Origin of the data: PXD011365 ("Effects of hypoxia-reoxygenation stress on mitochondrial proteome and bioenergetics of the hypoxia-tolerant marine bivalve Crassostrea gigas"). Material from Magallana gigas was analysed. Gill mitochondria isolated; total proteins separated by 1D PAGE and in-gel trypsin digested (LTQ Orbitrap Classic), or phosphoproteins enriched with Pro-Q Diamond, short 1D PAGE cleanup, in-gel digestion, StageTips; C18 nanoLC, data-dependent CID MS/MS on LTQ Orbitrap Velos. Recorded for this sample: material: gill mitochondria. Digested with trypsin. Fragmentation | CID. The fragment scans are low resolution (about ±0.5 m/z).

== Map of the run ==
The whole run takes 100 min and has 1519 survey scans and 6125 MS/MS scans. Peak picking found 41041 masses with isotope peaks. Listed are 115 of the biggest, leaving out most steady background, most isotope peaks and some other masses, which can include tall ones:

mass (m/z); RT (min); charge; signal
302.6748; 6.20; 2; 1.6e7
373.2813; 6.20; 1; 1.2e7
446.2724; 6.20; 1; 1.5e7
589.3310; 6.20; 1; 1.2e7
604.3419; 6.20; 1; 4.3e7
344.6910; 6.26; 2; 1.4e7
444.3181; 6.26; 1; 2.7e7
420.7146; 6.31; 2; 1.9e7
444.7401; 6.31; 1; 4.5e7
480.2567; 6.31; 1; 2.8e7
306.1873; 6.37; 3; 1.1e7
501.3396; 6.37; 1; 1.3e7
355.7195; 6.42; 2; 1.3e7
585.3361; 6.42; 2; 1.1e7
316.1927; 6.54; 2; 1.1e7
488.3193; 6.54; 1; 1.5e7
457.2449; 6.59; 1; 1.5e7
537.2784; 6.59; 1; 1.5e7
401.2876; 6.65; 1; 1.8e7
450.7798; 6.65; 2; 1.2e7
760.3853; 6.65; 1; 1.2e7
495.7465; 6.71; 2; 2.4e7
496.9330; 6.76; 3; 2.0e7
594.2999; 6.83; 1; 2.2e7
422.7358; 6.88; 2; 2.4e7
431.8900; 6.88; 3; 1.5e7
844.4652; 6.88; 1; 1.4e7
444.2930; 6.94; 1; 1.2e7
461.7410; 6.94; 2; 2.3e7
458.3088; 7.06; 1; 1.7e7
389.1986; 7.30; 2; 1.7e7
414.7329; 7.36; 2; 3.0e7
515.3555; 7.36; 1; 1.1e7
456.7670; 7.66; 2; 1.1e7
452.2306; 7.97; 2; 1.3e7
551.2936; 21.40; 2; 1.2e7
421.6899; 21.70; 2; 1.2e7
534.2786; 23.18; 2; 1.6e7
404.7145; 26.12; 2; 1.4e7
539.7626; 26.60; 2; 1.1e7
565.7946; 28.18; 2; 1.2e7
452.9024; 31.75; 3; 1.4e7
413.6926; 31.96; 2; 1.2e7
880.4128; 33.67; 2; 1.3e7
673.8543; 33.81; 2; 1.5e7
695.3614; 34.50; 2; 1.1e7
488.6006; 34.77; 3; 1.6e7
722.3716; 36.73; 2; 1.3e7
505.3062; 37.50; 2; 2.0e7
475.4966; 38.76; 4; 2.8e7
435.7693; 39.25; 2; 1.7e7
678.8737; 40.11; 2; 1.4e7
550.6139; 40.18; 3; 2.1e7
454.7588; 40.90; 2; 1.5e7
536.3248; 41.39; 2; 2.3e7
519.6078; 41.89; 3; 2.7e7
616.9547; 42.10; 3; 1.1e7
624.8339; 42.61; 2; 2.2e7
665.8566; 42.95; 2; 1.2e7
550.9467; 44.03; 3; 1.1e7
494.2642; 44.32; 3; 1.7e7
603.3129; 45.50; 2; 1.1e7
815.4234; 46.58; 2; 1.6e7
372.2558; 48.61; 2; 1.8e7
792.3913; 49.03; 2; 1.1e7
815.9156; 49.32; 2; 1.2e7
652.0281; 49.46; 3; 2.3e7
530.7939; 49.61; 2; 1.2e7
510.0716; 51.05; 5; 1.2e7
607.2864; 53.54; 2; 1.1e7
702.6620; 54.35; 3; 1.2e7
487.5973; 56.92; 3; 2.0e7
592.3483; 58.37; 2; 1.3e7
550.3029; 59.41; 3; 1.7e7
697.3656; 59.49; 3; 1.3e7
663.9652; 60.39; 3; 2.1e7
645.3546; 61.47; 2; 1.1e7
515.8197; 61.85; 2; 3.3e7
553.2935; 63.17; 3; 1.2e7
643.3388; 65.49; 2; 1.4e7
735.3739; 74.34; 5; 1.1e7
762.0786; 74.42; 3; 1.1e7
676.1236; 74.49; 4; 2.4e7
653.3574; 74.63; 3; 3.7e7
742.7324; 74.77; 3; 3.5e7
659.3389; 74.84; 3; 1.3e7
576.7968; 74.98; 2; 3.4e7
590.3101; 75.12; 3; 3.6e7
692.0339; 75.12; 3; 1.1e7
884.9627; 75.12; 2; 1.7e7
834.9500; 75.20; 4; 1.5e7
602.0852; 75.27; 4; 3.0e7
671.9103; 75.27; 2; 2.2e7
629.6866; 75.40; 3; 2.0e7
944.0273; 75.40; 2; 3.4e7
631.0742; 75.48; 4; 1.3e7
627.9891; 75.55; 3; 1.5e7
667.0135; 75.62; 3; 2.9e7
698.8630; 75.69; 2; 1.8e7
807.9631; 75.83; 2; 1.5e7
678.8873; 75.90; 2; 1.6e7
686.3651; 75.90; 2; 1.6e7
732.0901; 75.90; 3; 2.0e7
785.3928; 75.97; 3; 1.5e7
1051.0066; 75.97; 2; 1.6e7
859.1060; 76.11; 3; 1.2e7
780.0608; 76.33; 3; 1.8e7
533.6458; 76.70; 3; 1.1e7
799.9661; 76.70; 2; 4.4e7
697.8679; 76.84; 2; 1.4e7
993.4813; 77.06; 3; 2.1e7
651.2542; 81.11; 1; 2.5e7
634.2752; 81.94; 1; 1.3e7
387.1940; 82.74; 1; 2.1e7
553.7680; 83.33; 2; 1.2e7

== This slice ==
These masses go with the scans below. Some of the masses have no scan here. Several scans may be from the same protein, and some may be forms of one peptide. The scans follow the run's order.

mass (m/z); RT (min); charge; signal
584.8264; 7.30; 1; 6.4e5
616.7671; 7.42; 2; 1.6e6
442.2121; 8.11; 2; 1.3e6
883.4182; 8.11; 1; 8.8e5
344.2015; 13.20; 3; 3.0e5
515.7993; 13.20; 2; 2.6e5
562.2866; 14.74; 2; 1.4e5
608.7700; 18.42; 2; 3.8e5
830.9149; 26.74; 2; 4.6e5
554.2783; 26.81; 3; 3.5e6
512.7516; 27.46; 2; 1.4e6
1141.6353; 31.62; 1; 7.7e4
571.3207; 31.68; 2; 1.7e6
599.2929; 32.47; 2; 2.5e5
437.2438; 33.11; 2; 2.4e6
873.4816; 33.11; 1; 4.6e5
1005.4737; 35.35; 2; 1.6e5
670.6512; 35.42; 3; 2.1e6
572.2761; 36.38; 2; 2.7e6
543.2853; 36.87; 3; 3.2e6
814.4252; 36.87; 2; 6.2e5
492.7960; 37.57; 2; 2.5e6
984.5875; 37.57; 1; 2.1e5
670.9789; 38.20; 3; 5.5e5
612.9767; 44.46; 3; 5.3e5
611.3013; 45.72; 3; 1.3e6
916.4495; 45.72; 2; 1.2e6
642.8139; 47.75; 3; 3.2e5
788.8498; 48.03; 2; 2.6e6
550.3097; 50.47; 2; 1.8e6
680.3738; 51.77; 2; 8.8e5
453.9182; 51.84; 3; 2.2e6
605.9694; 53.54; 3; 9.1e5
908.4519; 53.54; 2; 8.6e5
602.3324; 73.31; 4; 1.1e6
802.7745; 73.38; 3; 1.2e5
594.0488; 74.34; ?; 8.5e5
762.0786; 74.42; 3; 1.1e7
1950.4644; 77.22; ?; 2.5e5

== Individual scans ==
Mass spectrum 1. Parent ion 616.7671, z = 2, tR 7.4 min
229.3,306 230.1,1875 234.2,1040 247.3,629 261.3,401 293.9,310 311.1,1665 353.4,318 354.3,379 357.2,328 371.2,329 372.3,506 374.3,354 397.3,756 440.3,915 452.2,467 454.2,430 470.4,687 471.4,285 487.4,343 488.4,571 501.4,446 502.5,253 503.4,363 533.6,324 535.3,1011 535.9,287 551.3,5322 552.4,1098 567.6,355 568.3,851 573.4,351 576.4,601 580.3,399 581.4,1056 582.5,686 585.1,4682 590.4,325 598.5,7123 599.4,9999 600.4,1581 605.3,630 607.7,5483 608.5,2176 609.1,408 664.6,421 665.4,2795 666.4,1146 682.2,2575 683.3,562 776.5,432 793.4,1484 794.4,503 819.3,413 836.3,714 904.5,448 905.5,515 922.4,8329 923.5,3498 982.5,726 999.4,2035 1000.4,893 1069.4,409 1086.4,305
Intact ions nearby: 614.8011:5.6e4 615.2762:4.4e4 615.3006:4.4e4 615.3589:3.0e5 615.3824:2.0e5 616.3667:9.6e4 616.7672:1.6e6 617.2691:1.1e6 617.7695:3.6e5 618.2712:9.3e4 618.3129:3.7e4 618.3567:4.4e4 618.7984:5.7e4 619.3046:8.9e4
Sequences that fit:
- YM[Oxidation]EQNPGYSK, 99%
Protein: EF-hand domain-containing family member C2 (A0A8W8ISY1, Magallana gigas)
Fragment annotation: 234.2 [y2], 311.1 [b2], 440.3 [b3], 454.2 [y4], 535.3 [y9²⁺], 551.3 [y5], 552.4 [y5 13C], 568.3 [b4], 607.7 [precursor-H2O²⁺], 665.4 [y6], 666.4 [y6 13C], 682.2 [b5], 683.3 [b5 13C], 776.5 [y7-NH3], 793.4 [y7], 794.4 [y7 13C], 819.3 [b7-NH3], 836.3 [b7], 904.5 [y8-H2O], 905.5 [y8-NH3], 922.4 [y8], 923.5 [y8 13C], 982.5 [b8-NH3], 999.4 [b8], 1000.4 [b8 13C], 1086.4 [b9]

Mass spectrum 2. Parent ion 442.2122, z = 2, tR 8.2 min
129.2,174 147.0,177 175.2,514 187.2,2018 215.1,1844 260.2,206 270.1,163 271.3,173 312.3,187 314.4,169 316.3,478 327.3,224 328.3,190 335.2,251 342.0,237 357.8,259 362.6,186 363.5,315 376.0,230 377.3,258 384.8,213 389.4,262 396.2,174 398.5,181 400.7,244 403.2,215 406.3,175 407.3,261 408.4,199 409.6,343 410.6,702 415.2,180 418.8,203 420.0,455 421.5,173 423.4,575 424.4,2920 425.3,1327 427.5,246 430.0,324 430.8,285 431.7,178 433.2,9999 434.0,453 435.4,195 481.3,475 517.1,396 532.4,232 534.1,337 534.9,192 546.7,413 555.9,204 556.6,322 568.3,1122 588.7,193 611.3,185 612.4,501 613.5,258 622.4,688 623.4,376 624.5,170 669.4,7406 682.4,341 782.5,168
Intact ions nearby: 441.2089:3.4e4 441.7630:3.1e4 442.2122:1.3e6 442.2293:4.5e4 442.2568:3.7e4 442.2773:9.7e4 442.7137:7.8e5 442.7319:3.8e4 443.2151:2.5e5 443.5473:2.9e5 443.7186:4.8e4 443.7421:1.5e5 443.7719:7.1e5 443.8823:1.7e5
Sequences that fit:
- DVTSGNYK, 98%
Protein: Plastin-3 (CGI_10020447, K1R2D6, Magallana gigas)
Fragment annotation: 187.2 [a2], 215.1 [b2], 316.3 [b3], 384.8 [y7²⁺], 403.2 [b4], 407.3 [y3-NH3], 424.4 [y3], 433.2 [precursor-H2O²⁺], 481.3 [y4], 568.3 [y5], 669.4 [y6]

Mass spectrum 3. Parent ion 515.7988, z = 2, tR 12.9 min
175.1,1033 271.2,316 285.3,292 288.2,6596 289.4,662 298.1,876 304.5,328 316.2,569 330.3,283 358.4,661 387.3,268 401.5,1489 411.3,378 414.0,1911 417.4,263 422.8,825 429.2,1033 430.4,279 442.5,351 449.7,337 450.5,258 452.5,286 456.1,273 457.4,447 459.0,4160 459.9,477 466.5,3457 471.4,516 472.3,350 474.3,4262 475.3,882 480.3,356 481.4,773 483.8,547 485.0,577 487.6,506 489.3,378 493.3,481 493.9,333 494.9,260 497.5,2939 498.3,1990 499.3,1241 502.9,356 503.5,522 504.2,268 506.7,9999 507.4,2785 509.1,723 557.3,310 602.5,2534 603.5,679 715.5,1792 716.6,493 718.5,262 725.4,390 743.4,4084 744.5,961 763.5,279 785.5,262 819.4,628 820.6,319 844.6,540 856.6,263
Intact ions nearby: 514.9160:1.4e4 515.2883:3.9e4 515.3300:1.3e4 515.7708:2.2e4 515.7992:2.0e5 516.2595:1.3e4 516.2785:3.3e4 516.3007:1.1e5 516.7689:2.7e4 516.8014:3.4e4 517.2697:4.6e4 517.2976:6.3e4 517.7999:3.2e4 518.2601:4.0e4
Sequences that fit:
- VSELKGEIR, 99%
Protein: Methenyltetrahydrofolate synthase domain-containing protein (CGI_10014726, K1QRL6, Magallana gigas)
Fragment annotation: 175.1 [y1], 271.2 [y2-NH3], 288.2 [y2], 298.1 [b3-H2O], 316.2 [b3], 411.3 [b4-H2O], 414.0 [y7-H2O²⁺], 417.4 [y3], 422.8 [y7²⁺], 429.2 [b4], 430.4 [b4 13C], 466.5 [y8²⁺], 474.3 [y4], 475.3 [y4 13C], 506.7 [precursor-H2O²⁺], 557.3 [b5], 602.5 [y5], 603.5 [y5 13C], 715.5 [y6], 716.6 [y6 13C], 725.4 [b7-H2O], 743.4 [b7], 744.5 [b7 13C], 844.6 [y7], 856.6 [b8]

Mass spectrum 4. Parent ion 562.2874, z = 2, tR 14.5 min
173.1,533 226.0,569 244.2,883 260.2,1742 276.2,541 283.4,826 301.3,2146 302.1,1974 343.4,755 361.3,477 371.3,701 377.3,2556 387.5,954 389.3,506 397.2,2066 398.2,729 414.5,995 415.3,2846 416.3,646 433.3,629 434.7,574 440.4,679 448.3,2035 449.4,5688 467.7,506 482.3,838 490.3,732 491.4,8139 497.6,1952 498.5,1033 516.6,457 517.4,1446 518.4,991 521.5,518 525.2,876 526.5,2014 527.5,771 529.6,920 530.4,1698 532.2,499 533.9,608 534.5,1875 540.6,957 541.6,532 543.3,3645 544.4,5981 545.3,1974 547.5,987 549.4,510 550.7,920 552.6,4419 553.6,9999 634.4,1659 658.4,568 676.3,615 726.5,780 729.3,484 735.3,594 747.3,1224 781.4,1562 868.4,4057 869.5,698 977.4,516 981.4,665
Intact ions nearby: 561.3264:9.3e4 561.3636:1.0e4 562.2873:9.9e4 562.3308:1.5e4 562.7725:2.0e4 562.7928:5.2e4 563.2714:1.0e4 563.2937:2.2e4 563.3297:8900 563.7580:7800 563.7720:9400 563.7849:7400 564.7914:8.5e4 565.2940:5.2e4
Sequences that fit:
- AALSM[Oxidation]SVATEK, 99%
Protein: EF-hand domain-containing family member C2 (A0A8W8ISY1, Magallana gigas)
Fragment annotation: 276.2 [y2], 377.3 [y3], 448.3 [y4], 482.3 [y9-H2O²⁺], 490.3 [b5], 491.4 [y9²⁺], 530.4 [y5-NH3], 547.5 [y5], 549.4 [a6], 553.6 [precursor-H2O²⁺], 634.4 [y6], 658.4 [b7-H2O], 676.3 [b7], 729.3 [b8-H2O], 747.3 [b8], 781.4 [y7], 868.4 [y8], 869.5 [y8 13C], 977.4 [b10], 981.4 [y9]

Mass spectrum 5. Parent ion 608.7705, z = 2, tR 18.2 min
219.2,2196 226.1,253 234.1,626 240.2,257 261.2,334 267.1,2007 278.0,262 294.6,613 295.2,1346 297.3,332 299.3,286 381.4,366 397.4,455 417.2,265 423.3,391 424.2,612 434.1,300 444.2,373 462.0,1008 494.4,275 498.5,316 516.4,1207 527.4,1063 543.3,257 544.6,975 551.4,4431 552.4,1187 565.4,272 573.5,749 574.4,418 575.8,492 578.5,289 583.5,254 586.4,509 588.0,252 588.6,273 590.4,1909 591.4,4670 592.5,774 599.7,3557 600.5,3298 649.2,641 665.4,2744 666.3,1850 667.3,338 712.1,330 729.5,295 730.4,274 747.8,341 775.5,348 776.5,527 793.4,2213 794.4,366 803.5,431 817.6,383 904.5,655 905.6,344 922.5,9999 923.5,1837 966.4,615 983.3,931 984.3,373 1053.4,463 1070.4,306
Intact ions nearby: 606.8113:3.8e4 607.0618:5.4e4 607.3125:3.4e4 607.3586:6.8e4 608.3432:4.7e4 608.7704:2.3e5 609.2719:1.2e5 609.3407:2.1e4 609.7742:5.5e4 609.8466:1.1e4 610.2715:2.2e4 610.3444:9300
Relative to scan 1, the neutral mass is about 15.99 Da lighter. Shared peaks include scan 1's y2, y5, y6, y7 and y8. Moved by the same mass: scan 1's b2 to 295.2, b3 to 424.2, b5 to 666.3, b8 to 983.3, b9 to 1070.4.
Sequences that fit:
- YMEQNPGYSK, 99%
Protein: EF-hand domain-containing family member C2 (A0A8W8ISY1, Magallana gigas)
Fragment annotation: 234.1 [y2], 267.1 [a2], 295.2 [b2], 424.2 [b3], 462.0 [y8²⁺], 527.4 [y9²⁺], 551.4 [y5], 552.4 [y5 13C], 599.7 [precursor-H2O²⁺], 649.2 [b5-NH3], 665.4 [y6], 666.3 [b5], 667.3 [b5 13C], 775.5 [y7-H2O], 793.4 [y7], 794.4 [y7 13C], 904.5 [y8-H2O], 905.6 [y8-H2O 13C], 922.5 [y8], 923.5 [y8 13C], 966.4 [b8-NH3], 983.3 [b8], 984.3 [b8 13C], 1070.4 [b9]

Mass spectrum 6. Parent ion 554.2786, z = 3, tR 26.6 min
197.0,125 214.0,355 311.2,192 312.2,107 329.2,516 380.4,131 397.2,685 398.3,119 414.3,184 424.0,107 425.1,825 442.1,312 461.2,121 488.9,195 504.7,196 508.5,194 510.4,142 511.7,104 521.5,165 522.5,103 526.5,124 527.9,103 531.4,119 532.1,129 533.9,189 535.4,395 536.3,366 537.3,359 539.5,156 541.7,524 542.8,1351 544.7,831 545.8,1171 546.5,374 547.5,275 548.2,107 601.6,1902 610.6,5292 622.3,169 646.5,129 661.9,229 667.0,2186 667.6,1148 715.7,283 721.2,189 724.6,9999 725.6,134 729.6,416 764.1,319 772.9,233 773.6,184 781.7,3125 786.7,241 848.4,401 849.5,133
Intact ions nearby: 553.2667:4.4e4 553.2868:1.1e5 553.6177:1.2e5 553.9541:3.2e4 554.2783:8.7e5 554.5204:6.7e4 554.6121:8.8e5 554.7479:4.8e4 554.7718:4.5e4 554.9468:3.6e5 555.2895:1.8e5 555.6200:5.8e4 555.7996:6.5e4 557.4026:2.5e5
Sequences that fit:
- VNDIENKPENPYTK, 99%
Protein: EF-hand domain-containing family member C2 (A0A8W8ISY1, Magallana gigas)
Fragment annotation: 214.0 [b2], 329.2 [b3], 425.1 [y7²⁺ or b4-NH3], 442.1 [b4], 545.8 [y9²⁺], 601.6 [y10-H2O²⁺ or y10-NH3²⁺], 610.6 [y10²⁺], 667.0 [y11²⁺], 724.6 [y12²⁺], 781.7 [y13²⁺], 848.4 [y7], 849.5 [y7 13C]

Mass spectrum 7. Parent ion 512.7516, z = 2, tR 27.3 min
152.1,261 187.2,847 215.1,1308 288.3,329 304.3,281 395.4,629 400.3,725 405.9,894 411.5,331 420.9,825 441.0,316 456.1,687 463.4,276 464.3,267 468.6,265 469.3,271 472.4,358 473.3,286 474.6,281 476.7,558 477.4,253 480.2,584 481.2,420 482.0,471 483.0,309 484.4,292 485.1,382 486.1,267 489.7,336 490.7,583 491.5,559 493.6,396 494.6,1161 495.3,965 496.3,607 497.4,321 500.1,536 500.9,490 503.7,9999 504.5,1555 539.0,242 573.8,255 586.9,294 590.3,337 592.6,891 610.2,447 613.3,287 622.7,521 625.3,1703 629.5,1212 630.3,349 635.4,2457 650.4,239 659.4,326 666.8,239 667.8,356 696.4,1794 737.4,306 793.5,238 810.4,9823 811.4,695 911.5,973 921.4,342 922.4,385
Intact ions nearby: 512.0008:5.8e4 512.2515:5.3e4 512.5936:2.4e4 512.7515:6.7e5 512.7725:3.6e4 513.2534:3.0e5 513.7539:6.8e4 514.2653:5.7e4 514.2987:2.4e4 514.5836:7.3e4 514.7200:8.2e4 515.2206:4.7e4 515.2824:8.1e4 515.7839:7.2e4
Sequences that fit:
- LTNADDFTK, 99%
Protein: EF-hand domain-containing family member C2 (A0A8W8ISY1, Magallana gigas)
Fragment annotation: 187.2 [a2], 215.1 [b2], 395.4 [y3], 400.3 [b4], 405.9 [y7²⁺], 503.7 [precursor-H2O²⁺], 613.3 [b6-NH3], 625.3 [y5], 630.3 [b6], 696.4 [y6], 793.5 [y7-NH3], 810.4 [y7], 811.4 [y7 13C], 911.5 [y8]

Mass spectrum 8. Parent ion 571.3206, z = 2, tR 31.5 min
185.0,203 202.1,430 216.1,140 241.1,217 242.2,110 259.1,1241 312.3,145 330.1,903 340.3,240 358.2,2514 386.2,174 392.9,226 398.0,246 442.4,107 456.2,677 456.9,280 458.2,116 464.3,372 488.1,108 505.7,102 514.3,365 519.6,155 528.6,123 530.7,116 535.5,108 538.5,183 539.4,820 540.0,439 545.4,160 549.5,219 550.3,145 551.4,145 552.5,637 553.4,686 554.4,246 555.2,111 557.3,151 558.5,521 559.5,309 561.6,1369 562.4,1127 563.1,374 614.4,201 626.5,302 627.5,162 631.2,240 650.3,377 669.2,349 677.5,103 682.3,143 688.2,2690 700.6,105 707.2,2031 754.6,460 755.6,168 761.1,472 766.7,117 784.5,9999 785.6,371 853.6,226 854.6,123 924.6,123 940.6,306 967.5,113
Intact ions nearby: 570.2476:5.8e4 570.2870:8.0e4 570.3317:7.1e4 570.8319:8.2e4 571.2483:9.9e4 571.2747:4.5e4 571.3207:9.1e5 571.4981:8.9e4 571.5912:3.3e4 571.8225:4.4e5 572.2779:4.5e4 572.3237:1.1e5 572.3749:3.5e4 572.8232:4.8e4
Sequences that fit:
- NSGVPQGTLIR, 99%
Protein: EF-hand domain-containing family member C2 (A0A8W8ISY1, Magallana gigas)
Fragment annotation: 185.0 [b2-NH3], 202.1 [b2], 241.1 [b3-H2O], 259.1 [b3], 330.1 [a4], 340.3 [b4-H2O], 358.2 [b4], 392.9 [y7²⁺], 784.5 [y7], 785.6 [y7 13C], 940.6 [y9]

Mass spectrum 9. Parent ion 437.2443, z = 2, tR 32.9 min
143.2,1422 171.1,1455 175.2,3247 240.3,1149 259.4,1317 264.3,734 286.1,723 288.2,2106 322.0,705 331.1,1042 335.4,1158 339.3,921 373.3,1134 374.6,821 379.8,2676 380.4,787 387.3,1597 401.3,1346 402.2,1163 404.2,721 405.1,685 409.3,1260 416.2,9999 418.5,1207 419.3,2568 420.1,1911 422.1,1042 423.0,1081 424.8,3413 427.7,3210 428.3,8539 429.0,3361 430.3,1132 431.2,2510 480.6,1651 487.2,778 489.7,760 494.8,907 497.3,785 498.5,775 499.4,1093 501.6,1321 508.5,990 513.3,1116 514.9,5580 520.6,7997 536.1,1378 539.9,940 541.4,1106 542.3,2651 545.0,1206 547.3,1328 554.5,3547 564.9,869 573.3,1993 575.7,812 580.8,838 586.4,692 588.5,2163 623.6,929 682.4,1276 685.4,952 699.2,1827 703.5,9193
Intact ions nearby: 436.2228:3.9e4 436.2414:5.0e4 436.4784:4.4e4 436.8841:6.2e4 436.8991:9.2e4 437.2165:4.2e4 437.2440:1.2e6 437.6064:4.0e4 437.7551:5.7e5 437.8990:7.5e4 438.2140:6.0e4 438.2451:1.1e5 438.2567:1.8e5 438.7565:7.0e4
Sequences that fit:
- GLDSNVLR, 85%
Protein: EF-hand domain-containing family member C2 (A0A8W8ISY1, Magallana gigas)
Fragment annotation: 143.2 [a2], 171.1 [b2], 175.2 [y1], 286.1 [b3], 288.2 [y2], 373.3 [b4], 387.3 [y3], 428.3 [precursor-H2O²⁺], 487.2 [b5], 586.4 [b6], 588.5 [y5], 682.4 [b7-NH3], 685.4 [y6-H2O], 703.5 [y6]

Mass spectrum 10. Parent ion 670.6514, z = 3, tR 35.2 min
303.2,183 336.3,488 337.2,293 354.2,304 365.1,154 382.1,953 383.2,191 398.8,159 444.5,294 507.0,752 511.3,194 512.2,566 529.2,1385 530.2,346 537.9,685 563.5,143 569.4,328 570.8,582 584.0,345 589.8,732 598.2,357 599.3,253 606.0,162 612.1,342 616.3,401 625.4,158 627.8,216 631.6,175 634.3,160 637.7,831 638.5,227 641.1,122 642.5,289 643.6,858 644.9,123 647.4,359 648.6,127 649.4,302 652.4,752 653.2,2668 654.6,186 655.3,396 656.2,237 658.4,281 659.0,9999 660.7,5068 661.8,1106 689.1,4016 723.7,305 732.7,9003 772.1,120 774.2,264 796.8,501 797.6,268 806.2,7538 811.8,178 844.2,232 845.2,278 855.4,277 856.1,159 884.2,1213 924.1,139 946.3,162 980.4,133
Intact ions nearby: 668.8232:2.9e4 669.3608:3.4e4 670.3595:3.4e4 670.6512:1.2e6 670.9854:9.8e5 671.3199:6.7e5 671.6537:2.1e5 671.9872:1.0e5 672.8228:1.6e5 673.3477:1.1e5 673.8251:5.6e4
Sequences that fit:
- ENGVM[Oxidation]SGPPLSEHNLEQR, 99%
Protein: Plastin-3 (CGI_10020447, K1R2D6, Magallana gigas)
Fragment annotation: 382.1 [b4-H2O], 383.2 [b4-H2O 13C], 529.2 [b5-H2O], 612.1 [y10²⁺], 659.0 [y5], 660.7 [y11²⁺], 689.1 [y12²⁺], 732.7 [y13²⁺], 806.2 [y14²⁺], 855.4 [y15²⁺], 884.2 [y16²⁺]

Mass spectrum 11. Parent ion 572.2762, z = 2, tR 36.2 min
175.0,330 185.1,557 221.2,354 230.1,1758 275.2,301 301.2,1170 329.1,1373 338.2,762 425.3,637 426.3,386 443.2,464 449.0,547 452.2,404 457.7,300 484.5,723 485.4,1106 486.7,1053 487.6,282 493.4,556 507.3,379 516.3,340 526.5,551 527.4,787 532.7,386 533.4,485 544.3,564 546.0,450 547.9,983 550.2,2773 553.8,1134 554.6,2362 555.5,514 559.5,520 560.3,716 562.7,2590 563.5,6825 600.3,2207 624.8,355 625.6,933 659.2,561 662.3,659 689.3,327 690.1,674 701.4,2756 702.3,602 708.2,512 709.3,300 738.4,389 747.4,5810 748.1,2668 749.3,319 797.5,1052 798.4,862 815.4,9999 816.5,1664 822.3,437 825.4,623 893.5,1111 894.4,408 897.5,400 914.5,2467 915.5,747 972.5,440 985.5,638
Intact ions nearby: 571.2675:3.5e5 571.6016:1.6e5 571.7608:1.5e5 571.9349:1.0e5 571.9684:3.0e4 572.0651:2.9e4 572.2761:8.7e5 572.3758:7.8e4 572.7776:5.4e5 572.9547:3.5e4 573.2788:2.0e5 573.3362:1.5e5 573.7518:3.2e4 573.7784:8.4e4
Sequences that fit:
- TGAVNTDFYR, 99%
Protein: EF-hand domain-containing family member C2 (A0A8W8ISY1, Magallana gigas)
Fragment annotation: 175.0 [y1], 230.1 [b3], 301.2 [a4], 329.1 [b4], 338.2 [y2], 425.3 [b5-H2O], 443.2 [b5], 485.4 [y3], 527.4 [b6-NH3], 544.3 [b6], 563.5 [precursor-H2O²⁺], 600.3 [y4], 701.4 [y5], 702.3 [y5 13C], 797.5 [y6-H2O], 815.4 [y6], 816.5 [y6 13C], 897.5 [y7-NH3], 914.5 [y7], 915.5 [y7 13C], 985.5 [y8]

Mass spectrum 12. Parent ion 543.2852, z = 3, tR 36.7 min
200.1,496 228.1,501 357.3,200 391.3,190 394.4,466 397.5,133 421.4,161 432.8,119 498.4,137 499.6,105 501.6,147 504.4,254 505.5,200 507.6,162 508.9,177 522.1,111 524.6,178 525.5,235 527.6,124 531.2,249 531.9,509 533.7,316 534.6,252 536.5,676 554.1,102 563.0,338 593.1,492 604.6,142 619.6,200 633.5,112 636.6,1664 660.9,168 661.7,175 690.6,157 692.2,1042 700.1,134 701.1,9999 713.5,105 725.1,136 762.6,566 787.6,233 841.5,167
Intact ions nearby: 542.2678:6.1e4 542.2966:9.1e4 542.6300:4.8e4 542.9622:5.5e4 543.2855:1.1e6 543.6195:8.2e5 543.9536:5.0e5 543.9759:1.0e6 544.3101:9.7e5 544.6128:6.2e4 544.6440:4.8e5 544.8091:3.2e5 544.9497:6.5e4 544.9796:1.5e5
Sequences that fit:
- NIESLRQPGEITDR, 99%
Protein: EF-hand domain-containing family member C2 (A0A8W8ISY1, Magallana gigas)
Fragment annotation: 228.1 [b2], 357.3 [b3], 394.4 [y7²⁺], 504.4 [y4], 536.5 [y9²⁺], 563.0 [b10²⁺], 593.1 [y10²⁺], 636.6 [y11²⁺], 692.2 [y12-H2O²⁺], 701.1 [y12²⁺], 787.6 [y7]

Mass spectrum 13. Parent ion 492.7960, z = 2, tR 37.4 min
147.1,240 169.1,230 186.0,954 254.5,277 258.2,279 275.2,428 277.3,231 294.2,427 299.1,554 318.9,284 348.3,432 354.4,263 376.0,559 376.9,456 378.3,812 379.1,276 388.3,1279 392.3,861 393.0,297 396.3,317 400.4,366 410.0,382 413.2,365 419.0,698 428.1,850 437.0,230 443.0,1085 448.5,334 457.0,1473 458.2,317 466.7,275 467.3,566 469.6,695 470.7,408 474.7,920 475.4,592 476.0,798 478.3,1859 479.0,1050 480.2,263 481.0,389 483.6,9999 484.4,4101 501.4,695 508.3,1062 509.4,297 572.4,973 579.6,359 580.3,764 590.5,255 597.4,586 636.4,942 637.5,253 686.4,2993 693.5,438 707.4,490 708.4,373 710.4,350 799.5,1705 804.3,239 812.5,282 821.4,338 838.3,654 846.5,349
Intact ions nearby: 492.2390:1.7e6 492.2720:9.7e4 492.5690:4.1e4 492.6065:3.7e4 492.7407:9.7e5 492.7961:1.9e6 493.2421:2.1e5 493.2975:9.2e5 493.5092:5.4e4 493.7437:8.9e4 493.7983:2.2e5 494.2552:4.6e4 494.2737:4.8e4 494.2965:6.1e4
Sequences that fit:
- ANINAILQK, 99%
Protein: EF-hand domain-containing family member C2 (A0A8W8ISY1, Magallana gigas)
Fragment annotation: 147.1 [y1], 169.1 [b2-NH3], 186.0 [b2], 258.2 [y2-NH3], 275.2 [y2], 299.1 [b3], 388.3 [y3], 396.3 [b4-NH3], 413.2 [b4], 467.3 [b5-NH3], 483.6 [precursor-H2O²⁺], 501.4 [y4], 572.4 [y5], 580.3 [b6-NH3], 597.4 [b6], 686.4 [y6], 693.5 [b7-NH3], 710.4 [b7], 799.5 [y7]

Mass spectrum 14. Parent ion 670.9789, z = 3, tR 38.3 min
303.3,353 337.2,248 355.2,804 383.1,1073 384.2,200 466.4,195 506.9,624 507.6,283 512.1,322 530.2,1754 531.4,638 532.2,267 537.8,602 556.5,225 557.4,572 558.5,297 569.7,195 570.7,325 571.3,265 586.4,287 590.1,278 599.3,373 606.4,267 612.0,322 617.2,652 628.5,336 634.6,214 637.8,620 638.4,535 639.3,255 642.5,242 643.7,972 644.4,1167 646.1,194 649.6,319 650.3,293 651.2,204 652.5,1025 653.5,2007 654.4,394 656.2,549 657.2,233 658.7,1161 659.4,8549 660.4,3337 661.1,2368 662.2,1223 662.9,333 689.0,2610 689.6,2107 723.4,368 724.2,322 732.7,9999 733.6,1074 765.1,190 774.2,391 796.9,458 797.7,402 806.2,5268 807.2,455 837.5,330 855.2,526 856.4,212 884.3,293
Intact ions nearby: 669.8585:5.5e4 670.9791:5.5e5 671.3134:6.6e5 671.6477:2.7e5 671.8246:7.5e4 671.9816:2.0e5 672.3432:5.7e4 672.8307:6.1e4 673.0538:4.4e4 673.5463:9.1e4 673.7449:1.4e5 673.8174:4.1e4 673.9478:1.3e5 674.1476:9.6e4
Relative to scan 10, the neutral mass is about 0.98 Da heavier. Recurring here: that scan's y5, y12²⁺, y13²⁺ and y14²⁺.
Sequences that fit:
- EN[Deamidated]GVM[Oxidation]SGPPLSEHNLEQR, 85%
Protein: Plastin-3 (CGI_10020447, K1R2D6, Magallana gigas)
Fragment annotation: 303.3 [y2], 383.1 [b4-H2O], 530.2 [b5-H2O], 531.4 [b5-H2O 13C], 659.4 [y5], 689.0 [y12²⁺], 732.7 [y13²⁺], 806.2 [y14²⁺]

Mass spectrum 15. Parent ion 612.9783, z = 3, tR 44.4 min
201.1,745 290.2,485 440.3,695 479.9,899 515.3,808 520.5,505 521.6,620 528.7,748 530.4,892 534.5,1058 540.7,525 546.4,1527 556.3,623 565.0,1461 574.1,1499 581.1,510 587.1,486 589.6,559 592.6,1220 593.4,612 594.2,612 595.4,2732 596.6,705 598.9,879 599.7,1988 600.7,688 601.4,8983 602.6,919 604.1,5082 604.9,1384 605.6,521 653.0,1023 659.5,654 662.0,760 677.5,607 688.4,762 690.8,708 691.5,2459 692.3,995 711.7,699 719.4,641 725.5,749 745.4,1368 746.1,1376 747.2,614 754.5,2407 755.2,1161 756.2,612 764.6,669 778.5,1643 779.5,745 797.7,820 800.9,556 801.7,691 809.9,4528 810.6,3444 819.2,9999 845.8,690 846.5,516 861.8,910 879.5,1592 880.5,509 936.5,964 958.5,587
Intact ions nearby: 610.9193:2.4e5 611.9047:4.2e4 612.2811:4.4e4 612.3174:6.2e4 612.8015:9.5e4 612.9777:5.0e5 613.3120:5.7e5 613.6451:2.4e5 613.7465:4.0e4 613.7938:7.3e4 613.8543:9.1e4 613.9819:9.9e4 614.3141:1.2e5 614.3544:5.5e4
Sequences that fit:
- SLENAKWETSGNPIYK, 99%
Protein: Integrin beta (A0A8W8MDA9, Magallana gigas)
Fragment annotation: 201.1 [b2], 440.3 [y8²⁺], 479.9 [b8²⁺], 515.3 [b5], 520.5 [y4], 530.4 [b9²⁺], 546.4 [y14³⁺], 565.0 [b10-H2O²⁺], 574.1 [b10²⁺], 653.0 [y11-H2O²⁺], 659.5 [b12²⁺], 662.0 [y11²⁺], 691.5 [y6], 692.3 [y6 13C], 745.4 [y13-H2O²⁺], 754.5 [y13²⁺], 764.6 [b14²⁺], 778.5 [y7], 779.5 [y7 13C], 809.9 [y14-H2O²⁺], 819.2 [y14²⁺], 879.5 [y8], 880.5 [y8 13C], 958.5 [b8]

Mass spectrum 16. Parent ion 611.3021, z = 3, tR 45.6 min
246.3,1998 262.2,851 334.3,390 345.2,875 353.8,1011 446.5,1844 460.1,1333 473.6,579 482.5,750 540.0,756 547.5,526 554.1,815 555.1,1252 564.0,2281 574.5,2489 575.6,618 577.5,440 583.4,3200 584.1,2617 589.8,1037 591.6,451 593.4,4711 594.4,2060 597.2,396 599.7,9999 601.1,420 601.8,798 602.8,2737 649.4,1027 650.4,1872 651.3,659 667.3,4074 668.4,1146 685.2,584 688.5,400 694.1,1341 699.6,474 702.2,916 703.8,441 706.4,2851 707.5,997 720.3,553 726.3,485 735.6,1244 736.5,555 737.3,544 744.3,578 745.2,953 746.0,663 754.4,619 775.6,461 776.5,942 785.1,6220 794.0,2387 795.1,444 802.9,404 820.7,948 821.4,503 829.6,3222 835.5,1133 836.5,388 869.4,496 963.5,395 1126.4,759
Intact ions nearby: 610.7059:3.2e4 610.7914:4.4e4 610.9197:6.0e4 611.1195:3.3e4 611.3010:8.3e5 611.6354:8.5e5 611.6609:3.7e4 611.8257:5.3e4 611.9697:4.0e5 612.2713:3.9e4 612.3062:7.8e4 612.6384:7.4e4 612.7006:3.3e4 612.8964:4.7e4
Sequences that fit:
- QVDPNISDQEIM[Oxidation]TVAR, 99%
Protein: EF-hand domain-containing family member C2 (A0A8W8ISY1, Magallana gigas)
Fragment annotation: 246.3 [y2], 345.2 [y3], 353.8 [y6²⁺], 446.5 [y4], 482.5 [y8²⁺], 540.0 [y9²⁺], 564.0 [b10²⁺], 574.5 [y10-H2O²⁺], 583.4 [y10²⁺], 593.4 [y5], 594.4 [y5 13C], 649.4 [b6-H2O], 650.4 [b6-NH3], 651.3 [b6-NH3 13C], 667.3 [b6], 668.4 [b6 13C], 694.1 [b12²⁺], 706.4 [y6], 707.5 [y6 13C], 735.6 [b13-H2O²⁺], 754.4 [b7], 785.1 [b14-H2O²⁺], 794.0 [b14²⁺ or y14-H2O²⁺], 802.9 [y14²⁺], 820.7 [b15-H2O²⁺], 829.6 [b15²⁺], 835.5 [y7], 836.5 [y7 13C], 869.4 [b8], 963.5 [y8], 1126.4 [b10]

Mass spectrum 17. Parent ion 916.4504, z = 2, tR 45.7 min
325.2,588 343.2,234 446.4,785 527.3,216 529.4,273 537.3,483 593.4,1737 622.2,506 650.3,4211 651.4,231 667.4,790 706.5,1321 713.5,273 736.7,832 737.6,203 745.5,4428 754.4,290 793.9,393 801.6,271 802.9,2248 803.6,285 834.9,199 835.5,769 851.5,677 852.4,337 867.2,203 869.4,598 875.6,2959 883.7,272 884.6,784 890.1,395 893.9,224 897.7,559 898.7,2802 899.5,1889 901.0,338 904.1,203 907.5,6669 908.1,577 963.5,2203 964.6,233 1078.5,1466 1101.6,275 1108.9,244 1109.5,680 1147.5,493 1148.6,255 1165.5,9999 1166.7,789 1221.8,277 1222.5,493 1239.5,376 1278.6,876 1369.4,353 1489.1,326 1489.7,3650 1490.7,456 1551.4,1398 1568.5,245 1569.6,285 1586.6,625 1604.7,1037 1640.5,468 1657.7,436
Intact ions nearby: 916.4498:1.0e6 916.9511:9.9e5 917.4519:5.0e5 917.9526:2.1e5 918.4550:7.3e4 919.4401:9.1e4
The same neutral mass as scan 16, at another charge and at about the same time. Shared peaks include that scan's b7, b8, y4, y5, y6, y7, y8 and y14²⁺.
Sequences that fit:
- QVDPNISDQEIM[Oxidation]TVAR, 99%
Protein: EF-hand domain-containing family member C2 (A0A8W8ISY1, Magallana gigas)
Fragment annotation: 325.2 [b3-H2O], 343.2 [b3], 446.4 [y4], 537.3 [b5-NH3], 593.4 [y5], 650.3 [b6-NH3], 651.4 [b6-NH3 13C], 667.4 [b6], 706.5 [y6], 745.5 [y13²⁺], 754.4 [b7], 802.9 [y14²⁺], 835.5 [y7], 851.5 [b8-H2O], 869.4 [b8], 907.5 [precursor-H2O²⁺], 963.5 [y8], 964.6 [y8 13C], 1078.5 [y9], 1109.5 [b10-NH3], 1147.5 [y10-H2O], 1165.5 [y10], 1166.7 [y10 13C], 1222.5 [b11-NH3], 1239.5 [b11], 1278.6 [y11], 1489.7 [y13], 1490.7 [y13 13C], 1604.7 [y14], 1657.7 [b15]

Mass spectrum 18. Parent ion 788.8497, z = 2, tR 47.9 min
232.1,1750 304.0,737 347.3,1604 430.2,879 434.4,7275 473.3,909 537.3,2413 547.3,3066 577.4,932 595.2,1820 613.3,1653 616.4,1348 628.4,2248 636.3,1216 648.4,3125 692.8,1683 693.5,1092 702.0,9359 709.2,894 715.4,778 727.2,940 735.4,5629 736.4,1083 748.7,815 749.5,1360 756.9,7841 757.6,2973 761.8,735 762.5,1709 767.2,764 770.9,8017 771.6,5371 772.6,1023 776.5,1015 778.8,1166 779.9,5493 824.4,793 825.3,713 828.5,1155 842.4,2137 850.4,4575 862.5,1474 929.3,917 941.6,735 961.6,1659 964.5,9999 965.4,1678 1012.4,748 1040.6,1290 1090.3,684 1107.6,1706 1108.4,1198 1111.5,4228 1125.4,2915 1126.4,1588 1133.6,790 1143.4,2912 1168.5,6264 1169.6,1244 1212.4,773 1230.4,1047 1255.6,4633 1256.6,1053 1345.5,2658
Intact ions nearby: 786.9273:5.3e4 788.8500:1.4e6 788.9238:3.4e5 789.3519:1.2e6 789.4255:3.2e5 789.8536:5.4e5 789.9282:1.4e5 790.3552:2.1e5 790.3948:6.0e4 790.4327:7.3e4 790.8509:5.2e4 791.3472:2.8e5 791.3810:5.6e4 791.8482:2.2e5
Sequences that fit:
- SSFSGFNDSTLSDGR, 99%
Protein: Plastin-3 (CGI_10020447, K1R2D6, Magallana gigas)
Fragment annotation: 232.1 [y2], 304.0 [b3-H2O], 347.3 [y3], 434.4 [y4], 547.3 [y5], 595.2 [b6-H2O], 613.3 [b6], 628.4 [y12²⁺], 648.4 [y6], 702.0 [y13²⁺], 709.2 [b7-H2O], 727.2 [b7], 735.4 [y7], 736.4 [y7 13C], 779.9 [precursor-H2O²⁺], 824.4 [b8-H2O], 842.4 [b8], 850.4 [y8], 929.3 [b9], 964.5 [y9], 965.4 [y9 13C], 1012.4 [b10-H2O], 1111.5 [y10], 1143.4 [b11], 1168.5 [y11], 1169.6 [y11 13C], 1212.4 [b12-H2O], 1255.6 [y12], 1256.6 [y12 13C], 1345.5 [b13]

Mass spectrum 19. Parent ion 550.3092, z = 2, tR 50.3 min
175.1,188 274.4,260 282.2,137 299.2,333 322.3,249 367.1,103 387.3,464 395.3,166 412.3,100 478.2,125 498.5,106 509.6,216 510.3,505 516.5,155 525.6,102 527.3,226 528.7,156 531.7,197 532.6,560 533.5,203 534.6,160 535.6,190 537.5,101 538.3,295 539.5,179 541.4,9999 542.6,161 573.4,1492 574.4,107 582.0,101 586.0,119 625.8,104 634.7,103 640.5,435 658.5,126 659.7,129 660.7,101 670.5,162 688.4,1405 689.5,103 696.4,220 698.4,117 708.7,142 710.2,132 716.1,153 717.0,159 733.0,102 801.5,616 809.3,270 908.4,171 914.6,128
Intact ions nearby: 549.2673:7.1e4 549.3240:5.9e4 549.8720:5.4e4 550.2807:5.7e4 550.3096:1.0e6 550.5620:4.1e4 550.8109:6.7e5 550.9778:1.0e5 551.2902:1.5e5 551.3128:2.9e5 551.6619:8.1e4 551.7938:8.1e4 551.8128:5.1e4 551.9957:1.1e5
Sequences that fit:
- QGLLDGEIVR, 99%
Protein: EF-hand domain-containing family member C2 (A0A8W8ISY1, Magallana gigas)
Fragment annotation: 274.4 [y2], 299.2 [b3], 387.3 [y3], 510.3 [b5-NH3], 527.3 [b5], 541.4 [precursor-H2O²⁺], 573.4 [y5], 574.4 [y5 13C], 688.4 [y6], 689.5 [y6 13C], 696.4 [b7-NH3], 801.5 [y7], 809.3 [b8-NH3]

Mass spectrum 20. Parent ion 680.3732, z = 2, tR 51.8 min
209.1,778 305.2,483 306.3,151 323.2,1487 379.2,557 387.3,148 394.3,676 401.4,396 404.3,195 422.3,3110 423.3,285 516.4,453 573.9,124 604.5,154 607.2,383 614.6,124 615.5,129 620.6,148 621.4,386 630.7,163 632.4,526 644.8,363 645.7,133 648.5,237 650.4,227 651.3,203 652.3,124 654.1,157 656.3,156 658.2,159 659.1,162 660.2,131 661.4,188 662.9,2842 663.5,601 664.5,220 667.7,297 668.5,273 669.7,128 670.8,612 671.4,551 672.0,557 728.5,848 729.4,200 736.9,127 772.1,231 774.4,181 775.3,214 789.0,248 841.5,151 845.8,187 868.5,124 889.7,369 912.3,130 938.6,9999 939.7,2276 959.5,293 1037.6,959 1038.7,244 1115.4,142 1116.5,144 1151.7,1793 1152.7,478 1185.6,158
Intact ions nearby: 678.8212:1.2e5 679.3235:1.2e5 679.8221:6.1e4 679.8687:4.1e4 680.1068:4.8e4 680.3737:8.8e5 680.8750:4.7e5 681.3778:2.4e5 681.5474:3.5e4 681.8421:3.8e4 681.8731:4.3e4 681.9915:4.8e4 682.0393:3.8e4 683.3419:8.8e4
Sequences that fit:
- AHNVPLPDDLLR, 99%
Protein: EF-hand domain-containing family member C2 (A0A8W8ISY1, Magallana gigas)
Fragment annotation: 209.1 [b2], 305.2 [b3-H2O], 323.2 [b3], 394.3 [a4], 401.4 [y3], 422.3 [b4], 423.3 [b4 13C], 516.4 [y4], 632.4 [b6], 671.4 [precursor-H2O²⁺], 728.5 [y6], 729.4 [b7], 938.6 [y8], 939.7 [y8 13C], 959.5 [b9], 1037.6 [y9], 1038.7 [y9 13C], 1151.7 [y10], 1152.7 [y10 13C], 1185.6 [b11]

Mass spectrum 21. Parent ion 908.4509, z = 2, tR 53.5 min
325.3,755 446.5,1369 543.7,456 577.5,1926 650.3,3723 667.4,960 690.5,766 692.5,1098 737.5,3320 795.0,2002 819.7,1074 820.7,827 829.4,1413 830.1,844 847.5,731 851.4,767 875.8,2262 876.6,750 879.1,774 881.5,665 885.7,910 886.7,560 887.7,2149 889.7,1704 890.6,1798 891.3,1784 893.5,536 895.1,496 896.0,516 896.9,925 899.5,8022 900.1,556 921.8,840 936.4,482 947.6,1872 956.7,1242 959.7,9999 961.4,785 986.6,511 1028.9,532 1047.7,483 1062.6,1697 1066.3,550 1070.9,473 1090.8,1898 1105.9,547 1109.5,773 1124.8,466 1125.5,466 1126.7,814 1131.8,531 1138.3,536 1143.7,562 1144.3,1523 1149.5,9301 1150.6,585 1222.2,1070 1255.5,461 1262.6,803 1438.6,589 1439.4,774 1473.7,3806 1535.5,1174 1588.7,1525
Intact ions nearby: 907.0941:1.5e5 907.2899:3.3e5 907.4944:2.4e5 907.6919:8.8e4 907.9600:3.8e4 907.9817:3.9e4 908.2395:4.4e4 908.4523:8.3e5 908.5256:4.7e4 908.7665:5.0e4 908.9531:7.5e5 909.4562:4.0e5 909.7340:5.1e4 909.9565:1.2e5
Against scan 16, the neutral mass is about 16.00 Da lighter. Recurring here: scan 16's b6, b10 and y4. Shifted by that mass, divided by the ion's charge: scan 16's y5 to 577.5, y6 to 690.5, y7 to 819.7, y8 to 947.6, y14²⁺ to 795.0.
Sequences that fit:
- QVDPNISDQEIMTVAR, 99%
Protein: EF-hand domain-containing family member C2 (A0A8W8ISY1, Magallana gigas)
Fragment annotation: 325.3 [b3-H2O], 446.5 [y4], 577.5 [y5], 650.3 [b6-NH3], 667.4 [b6], 690.5 [y6], 737.5 [y13²⁺ or b7-NH3], 795.0 [y14²⁺], 819.7 [y7], 851.4 [b8-H2O], 899.5 [precursor-H2O²⁺], 947.6 [y8], 1062.6 [y9], 1109.5 [b10-NH3], 1126.7 [b10], 1131.8 [y10-H2O], 1149.5 [y10], 1150.6 [y10 13C], 1262.6 [y11], 1473.7 [y13], 1588.7 [y14]

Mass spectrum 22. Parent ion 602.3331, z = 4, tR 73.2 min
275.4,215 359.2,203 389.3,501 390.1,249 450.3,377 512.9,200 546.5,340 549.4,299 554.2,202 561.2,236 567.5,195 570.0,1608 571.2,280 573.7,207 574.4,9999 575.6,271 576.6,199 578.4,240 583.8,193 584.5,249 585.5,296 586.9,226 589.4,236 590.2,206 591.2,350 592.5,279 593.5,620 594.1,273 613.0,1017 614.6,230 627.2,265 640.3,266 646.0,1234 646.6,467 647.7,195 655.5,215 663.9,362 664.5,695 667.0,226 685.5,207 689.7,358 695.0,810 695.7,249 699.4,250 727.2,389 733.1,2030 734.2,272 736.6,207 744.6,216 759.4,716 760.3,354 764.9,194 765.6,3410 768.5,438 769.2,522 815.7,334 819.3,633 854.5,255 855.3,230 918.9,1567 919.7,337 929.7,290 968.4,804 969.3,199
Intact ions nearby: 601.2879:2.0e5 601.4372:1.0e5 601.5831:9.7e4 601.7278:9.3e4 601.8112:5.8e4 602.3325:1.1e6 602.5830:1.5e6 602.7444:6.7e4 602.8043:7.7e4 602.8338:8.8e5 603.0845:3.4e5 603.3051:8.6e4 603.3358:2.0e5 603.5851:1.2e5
Sequences that fit:
- IPNFVGAATASEKLTELDVFKR, 99%
Protein: Methenyltetrahydrofolate synthase domain-containing protein (CGI_10014726, K1QRL6, Magallana gigas)
Fragment annotation: 450.3 [y3], 549.4 [y4], 570.0 [y15³⁺], 613.0 [y17³⁺], 646.0 [y18³⁺], 664.5 [y5], 695.0 [y19³⁺], 699.4 [b7], 733.1 [y12²⁺], 768.5 [y13²⁺], 918.9 [y17²⁺], 968.4 [y18²⁺]

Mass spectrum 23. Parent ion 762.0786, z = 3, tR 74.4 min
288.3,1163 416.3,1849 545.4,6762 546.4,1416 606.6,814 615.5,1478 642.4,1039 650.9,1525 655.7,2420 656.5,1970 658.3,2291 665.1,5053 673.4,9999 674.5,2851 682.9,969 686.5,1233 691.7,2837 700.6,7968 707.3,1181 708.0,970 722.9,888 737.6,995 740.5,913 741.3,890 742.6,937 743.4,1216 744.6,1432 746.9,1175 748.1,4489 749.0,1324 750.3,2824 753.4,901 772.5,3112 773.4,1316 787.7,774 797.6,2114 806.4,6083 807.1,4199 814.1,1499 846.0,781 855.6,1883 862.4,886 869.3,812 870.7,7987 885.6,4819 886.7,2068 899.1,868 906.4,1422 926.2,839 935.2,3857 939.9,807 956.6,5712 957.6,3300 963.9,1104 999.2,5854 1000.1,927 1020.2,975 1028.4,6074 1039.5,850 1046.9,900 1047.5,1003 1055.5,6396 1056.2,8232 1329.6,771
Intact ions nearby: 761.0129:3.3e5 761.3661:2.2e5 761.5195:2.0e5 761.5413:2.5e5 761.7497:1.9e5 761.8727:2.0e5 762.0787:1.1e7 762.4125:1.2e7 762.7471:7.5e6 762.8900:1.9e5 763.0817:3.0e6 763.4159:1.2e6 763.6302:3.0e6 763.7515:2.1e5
Sequences that fit:
- TQEDAIDSQKLVAIVQEQLR, 99%
Protein: EF-hand domain-containing family member C2 (A0A8W8ISY1, Magallana gigas)
Fragment annotation: 288.3 [y2], 416.3 [y3], 545.4 [y4], 546.4 [y4 13C], 615.5 [b11²⁺], 658.3 [b6], 665.1 [b12²⁺], 673.4 [y5], 674.5 [y5 13C], 700.6 [b13²⁺], 772.5 [y6], 797.6 [b15-H2O²⁺], 806.4 [b15²⁺], 814.1 [y14²⁺], 870.7 [y15²⁺ or b16²⁺], 885.6 [y7], 886.7 [y7 13C], 906.4 [y16²⁺], 926.2 [b17-H2O²⁺], 935.2 [b17²⁺], 956.6 [y8], 957.6 [y8 13C], 963.9 [y17²⁺], 999.2 [b18²⁺], 1028.4 [y18²⁺], 1055.5 [b19²⁺ or y9]

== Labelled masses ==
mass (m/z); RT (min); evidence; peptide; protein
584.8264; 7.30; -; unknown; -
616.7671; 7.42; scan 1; YM[Oxidation]EQNPGYSK; EF-hand domain-containing family member C2 (A0A8W8ISY1)
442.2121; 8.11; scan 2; DVTSGNYK; Plastin-3 (K1R2D6)
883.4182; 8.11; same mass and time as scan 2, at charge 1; DVTSGNYK; Plastin-3 (K1R2D6)
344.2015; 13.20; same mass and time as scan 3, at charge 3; VSELKGEIR; Methenyltetrahydrofolate synthase domain-containing protein (K1QRL6)
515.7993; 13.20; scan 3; VSELKGEIR; Methenyltetrahydrofolate synthase domain-containing protein (K1QRL6)
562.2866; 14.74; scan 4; AALSM[Oxidation]SVATEK; EF-hand domain-containing family member C2 (A0A8W8ISY1)
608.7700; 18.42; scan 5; YMEQNPGYSK; EF-hand domain-containing family member C2 (A0A8W8ISY1)
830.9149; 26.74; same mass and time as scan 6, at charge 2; VNDIENKPENPYTK; EF-hand domain-containing family member C2 (A0A8W8ISY1)
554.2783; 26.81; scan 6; VNDIENKPENPYTK; EF-hand domain-containing family member C2 (A0A8W8ISY1)
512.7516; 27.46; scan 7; LTNADDFTK; EF-hand domain-containing family member C2 (A0A8W8ISY1)
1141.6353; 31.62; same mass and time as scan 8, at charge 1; NSGVPQGTLIR; EF-hand domain-containing family member C2 (A0A8W8ISY1)
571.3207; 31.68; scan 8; NSGVPQGTLIR; EF-hand domain-containing family member C2 (A0A8W8ISY1)
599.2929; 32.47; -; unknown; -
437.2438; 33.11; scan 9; GLDSNVLR; EF-hand domain-containing family member C2 (A0A8W8ISY1)
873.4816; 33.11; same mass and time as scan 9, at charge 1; GLDSNVLR; EF-hand domain-containing family member C2 (A0A8W8ISY1)
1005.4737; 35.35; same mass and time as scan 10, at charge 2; ENGVM[Oxidation]SGPPLSEHNLEQR; Plastin-3 (K1R2D6)
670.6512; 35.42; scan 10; ENGVM[Oxidation]SGPPLSEHNLEQR; Plastin-3 (K1R2D6)
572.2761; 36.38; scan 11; TGAVNTDFYR; EF-hand domain-containing family member C2 (A0A8W8ISY1)
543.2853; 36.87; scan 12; NIESLRQPGEITDR; EF-hand domain-containing family member C2 (A0A8W8ISY1)
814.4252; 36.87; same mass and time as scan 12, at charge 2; NIESLRQPGEITDR; EF-hand domain-containing family member C2 (A0A8W8ISY1)
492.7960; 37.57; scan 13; ANINAILQK; EF-hand domain-containing family member C2 (A0A8W8ISY1)
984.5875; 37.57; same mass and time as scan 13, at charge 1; ANINAILQK; EF-hand domain-containing family member C2 (A0A8W8ISY1)
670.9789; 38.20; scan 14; EN[Deamidated]GVM[Oxidation]SGPPLSEHNLEQR; Plastin-3 (K1R2D6)
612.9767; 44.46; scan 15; SLENAKWETSGNPIYK; Integrin beta (A0A8W8MDA9)
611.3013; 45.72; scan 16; QVDPNISDQEIM[Oxidation]TVAR; EF-hand domain-containing family member C2 (A0A8W8ISY1)
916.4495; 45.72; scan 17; QVDPNISDQEIM[Oxidation]TVAR; EF-hand domain-containing family member C2 (A0A8W8ISY1)
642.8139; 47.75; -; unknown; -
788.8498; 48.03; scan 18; SSFSGFNDSTLSDGR; Plastin-3 (K1R2D6)
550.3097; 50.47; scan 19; QGLLDGEIVR; EF-hand domain-containing family member C2 (A0A8W8ISY1)
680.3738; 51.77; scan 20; AHNVPLPDDLLR; EF-hand domain-containing family member C2 (A0A8W8ISY1)
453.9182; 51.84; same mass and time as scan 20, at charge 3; AHNVPLPDDLLR; EF-hand domain-containing family member C2 (A0A8W8ISY1)
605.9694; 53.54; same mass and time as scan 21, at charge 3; QVDPNISDQEIMTVAR; EF-hand domain-containing family member C2 (A0A8W8ISY1)
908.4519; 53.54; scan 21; QVDPNISDQEIMTVAR; EF-hand domain-containing family member C2 (A0A8W8ISY1)
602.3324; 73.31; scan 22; IPNFVGAATASEKLTELDVFKR; Methenyltetrahydrofolate synthase domain-containing protein (K1QRL6)
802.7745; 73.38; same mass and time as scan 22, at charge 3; IPNFVGAATASEKLTELDVFKR; Methenyltetrahydrofolate synthase domain-containing protein (K1QRL6)
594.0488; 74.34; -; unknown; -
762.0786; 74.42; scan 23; TQEDAIDSQKLVAIVQEQLR; EF-hand domain-containing family member C2 (A0A8W8ISY1)
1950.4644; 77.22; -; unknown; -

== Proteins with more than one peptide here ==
- Scans 1, 4, 5, 6, 7, 8, 9, 11, 12, 13, 16, 17, 19, 20, 21 and 23: 13 peptides of EF-hand domain-containing family member C2 (A0A8W8ISY1, Magallana gigas). These scans cover residues 122-132, 167-175, 185-198, 287-300, 322-331, 425-432, 529-547, 585-600, 606-625, 647-656 and 661-683 of its 745 residues.
- Scans 2, 10, 14 and 18: 3 peptides of Plastin-3 (CGI_10020447, K1R2D6, Magallana gigas). These scans cover residues 209-226, 247-254 and 426-440 of its 706 residues.
- Scans 3 and 22: 2 peptides of Methenyltetrahydrofolate synthase domain-containing protein (CGI_10014726, K1QRL6, Magallana gigas). These scans cover residues 49-70 and 442-450 of its 522 residues.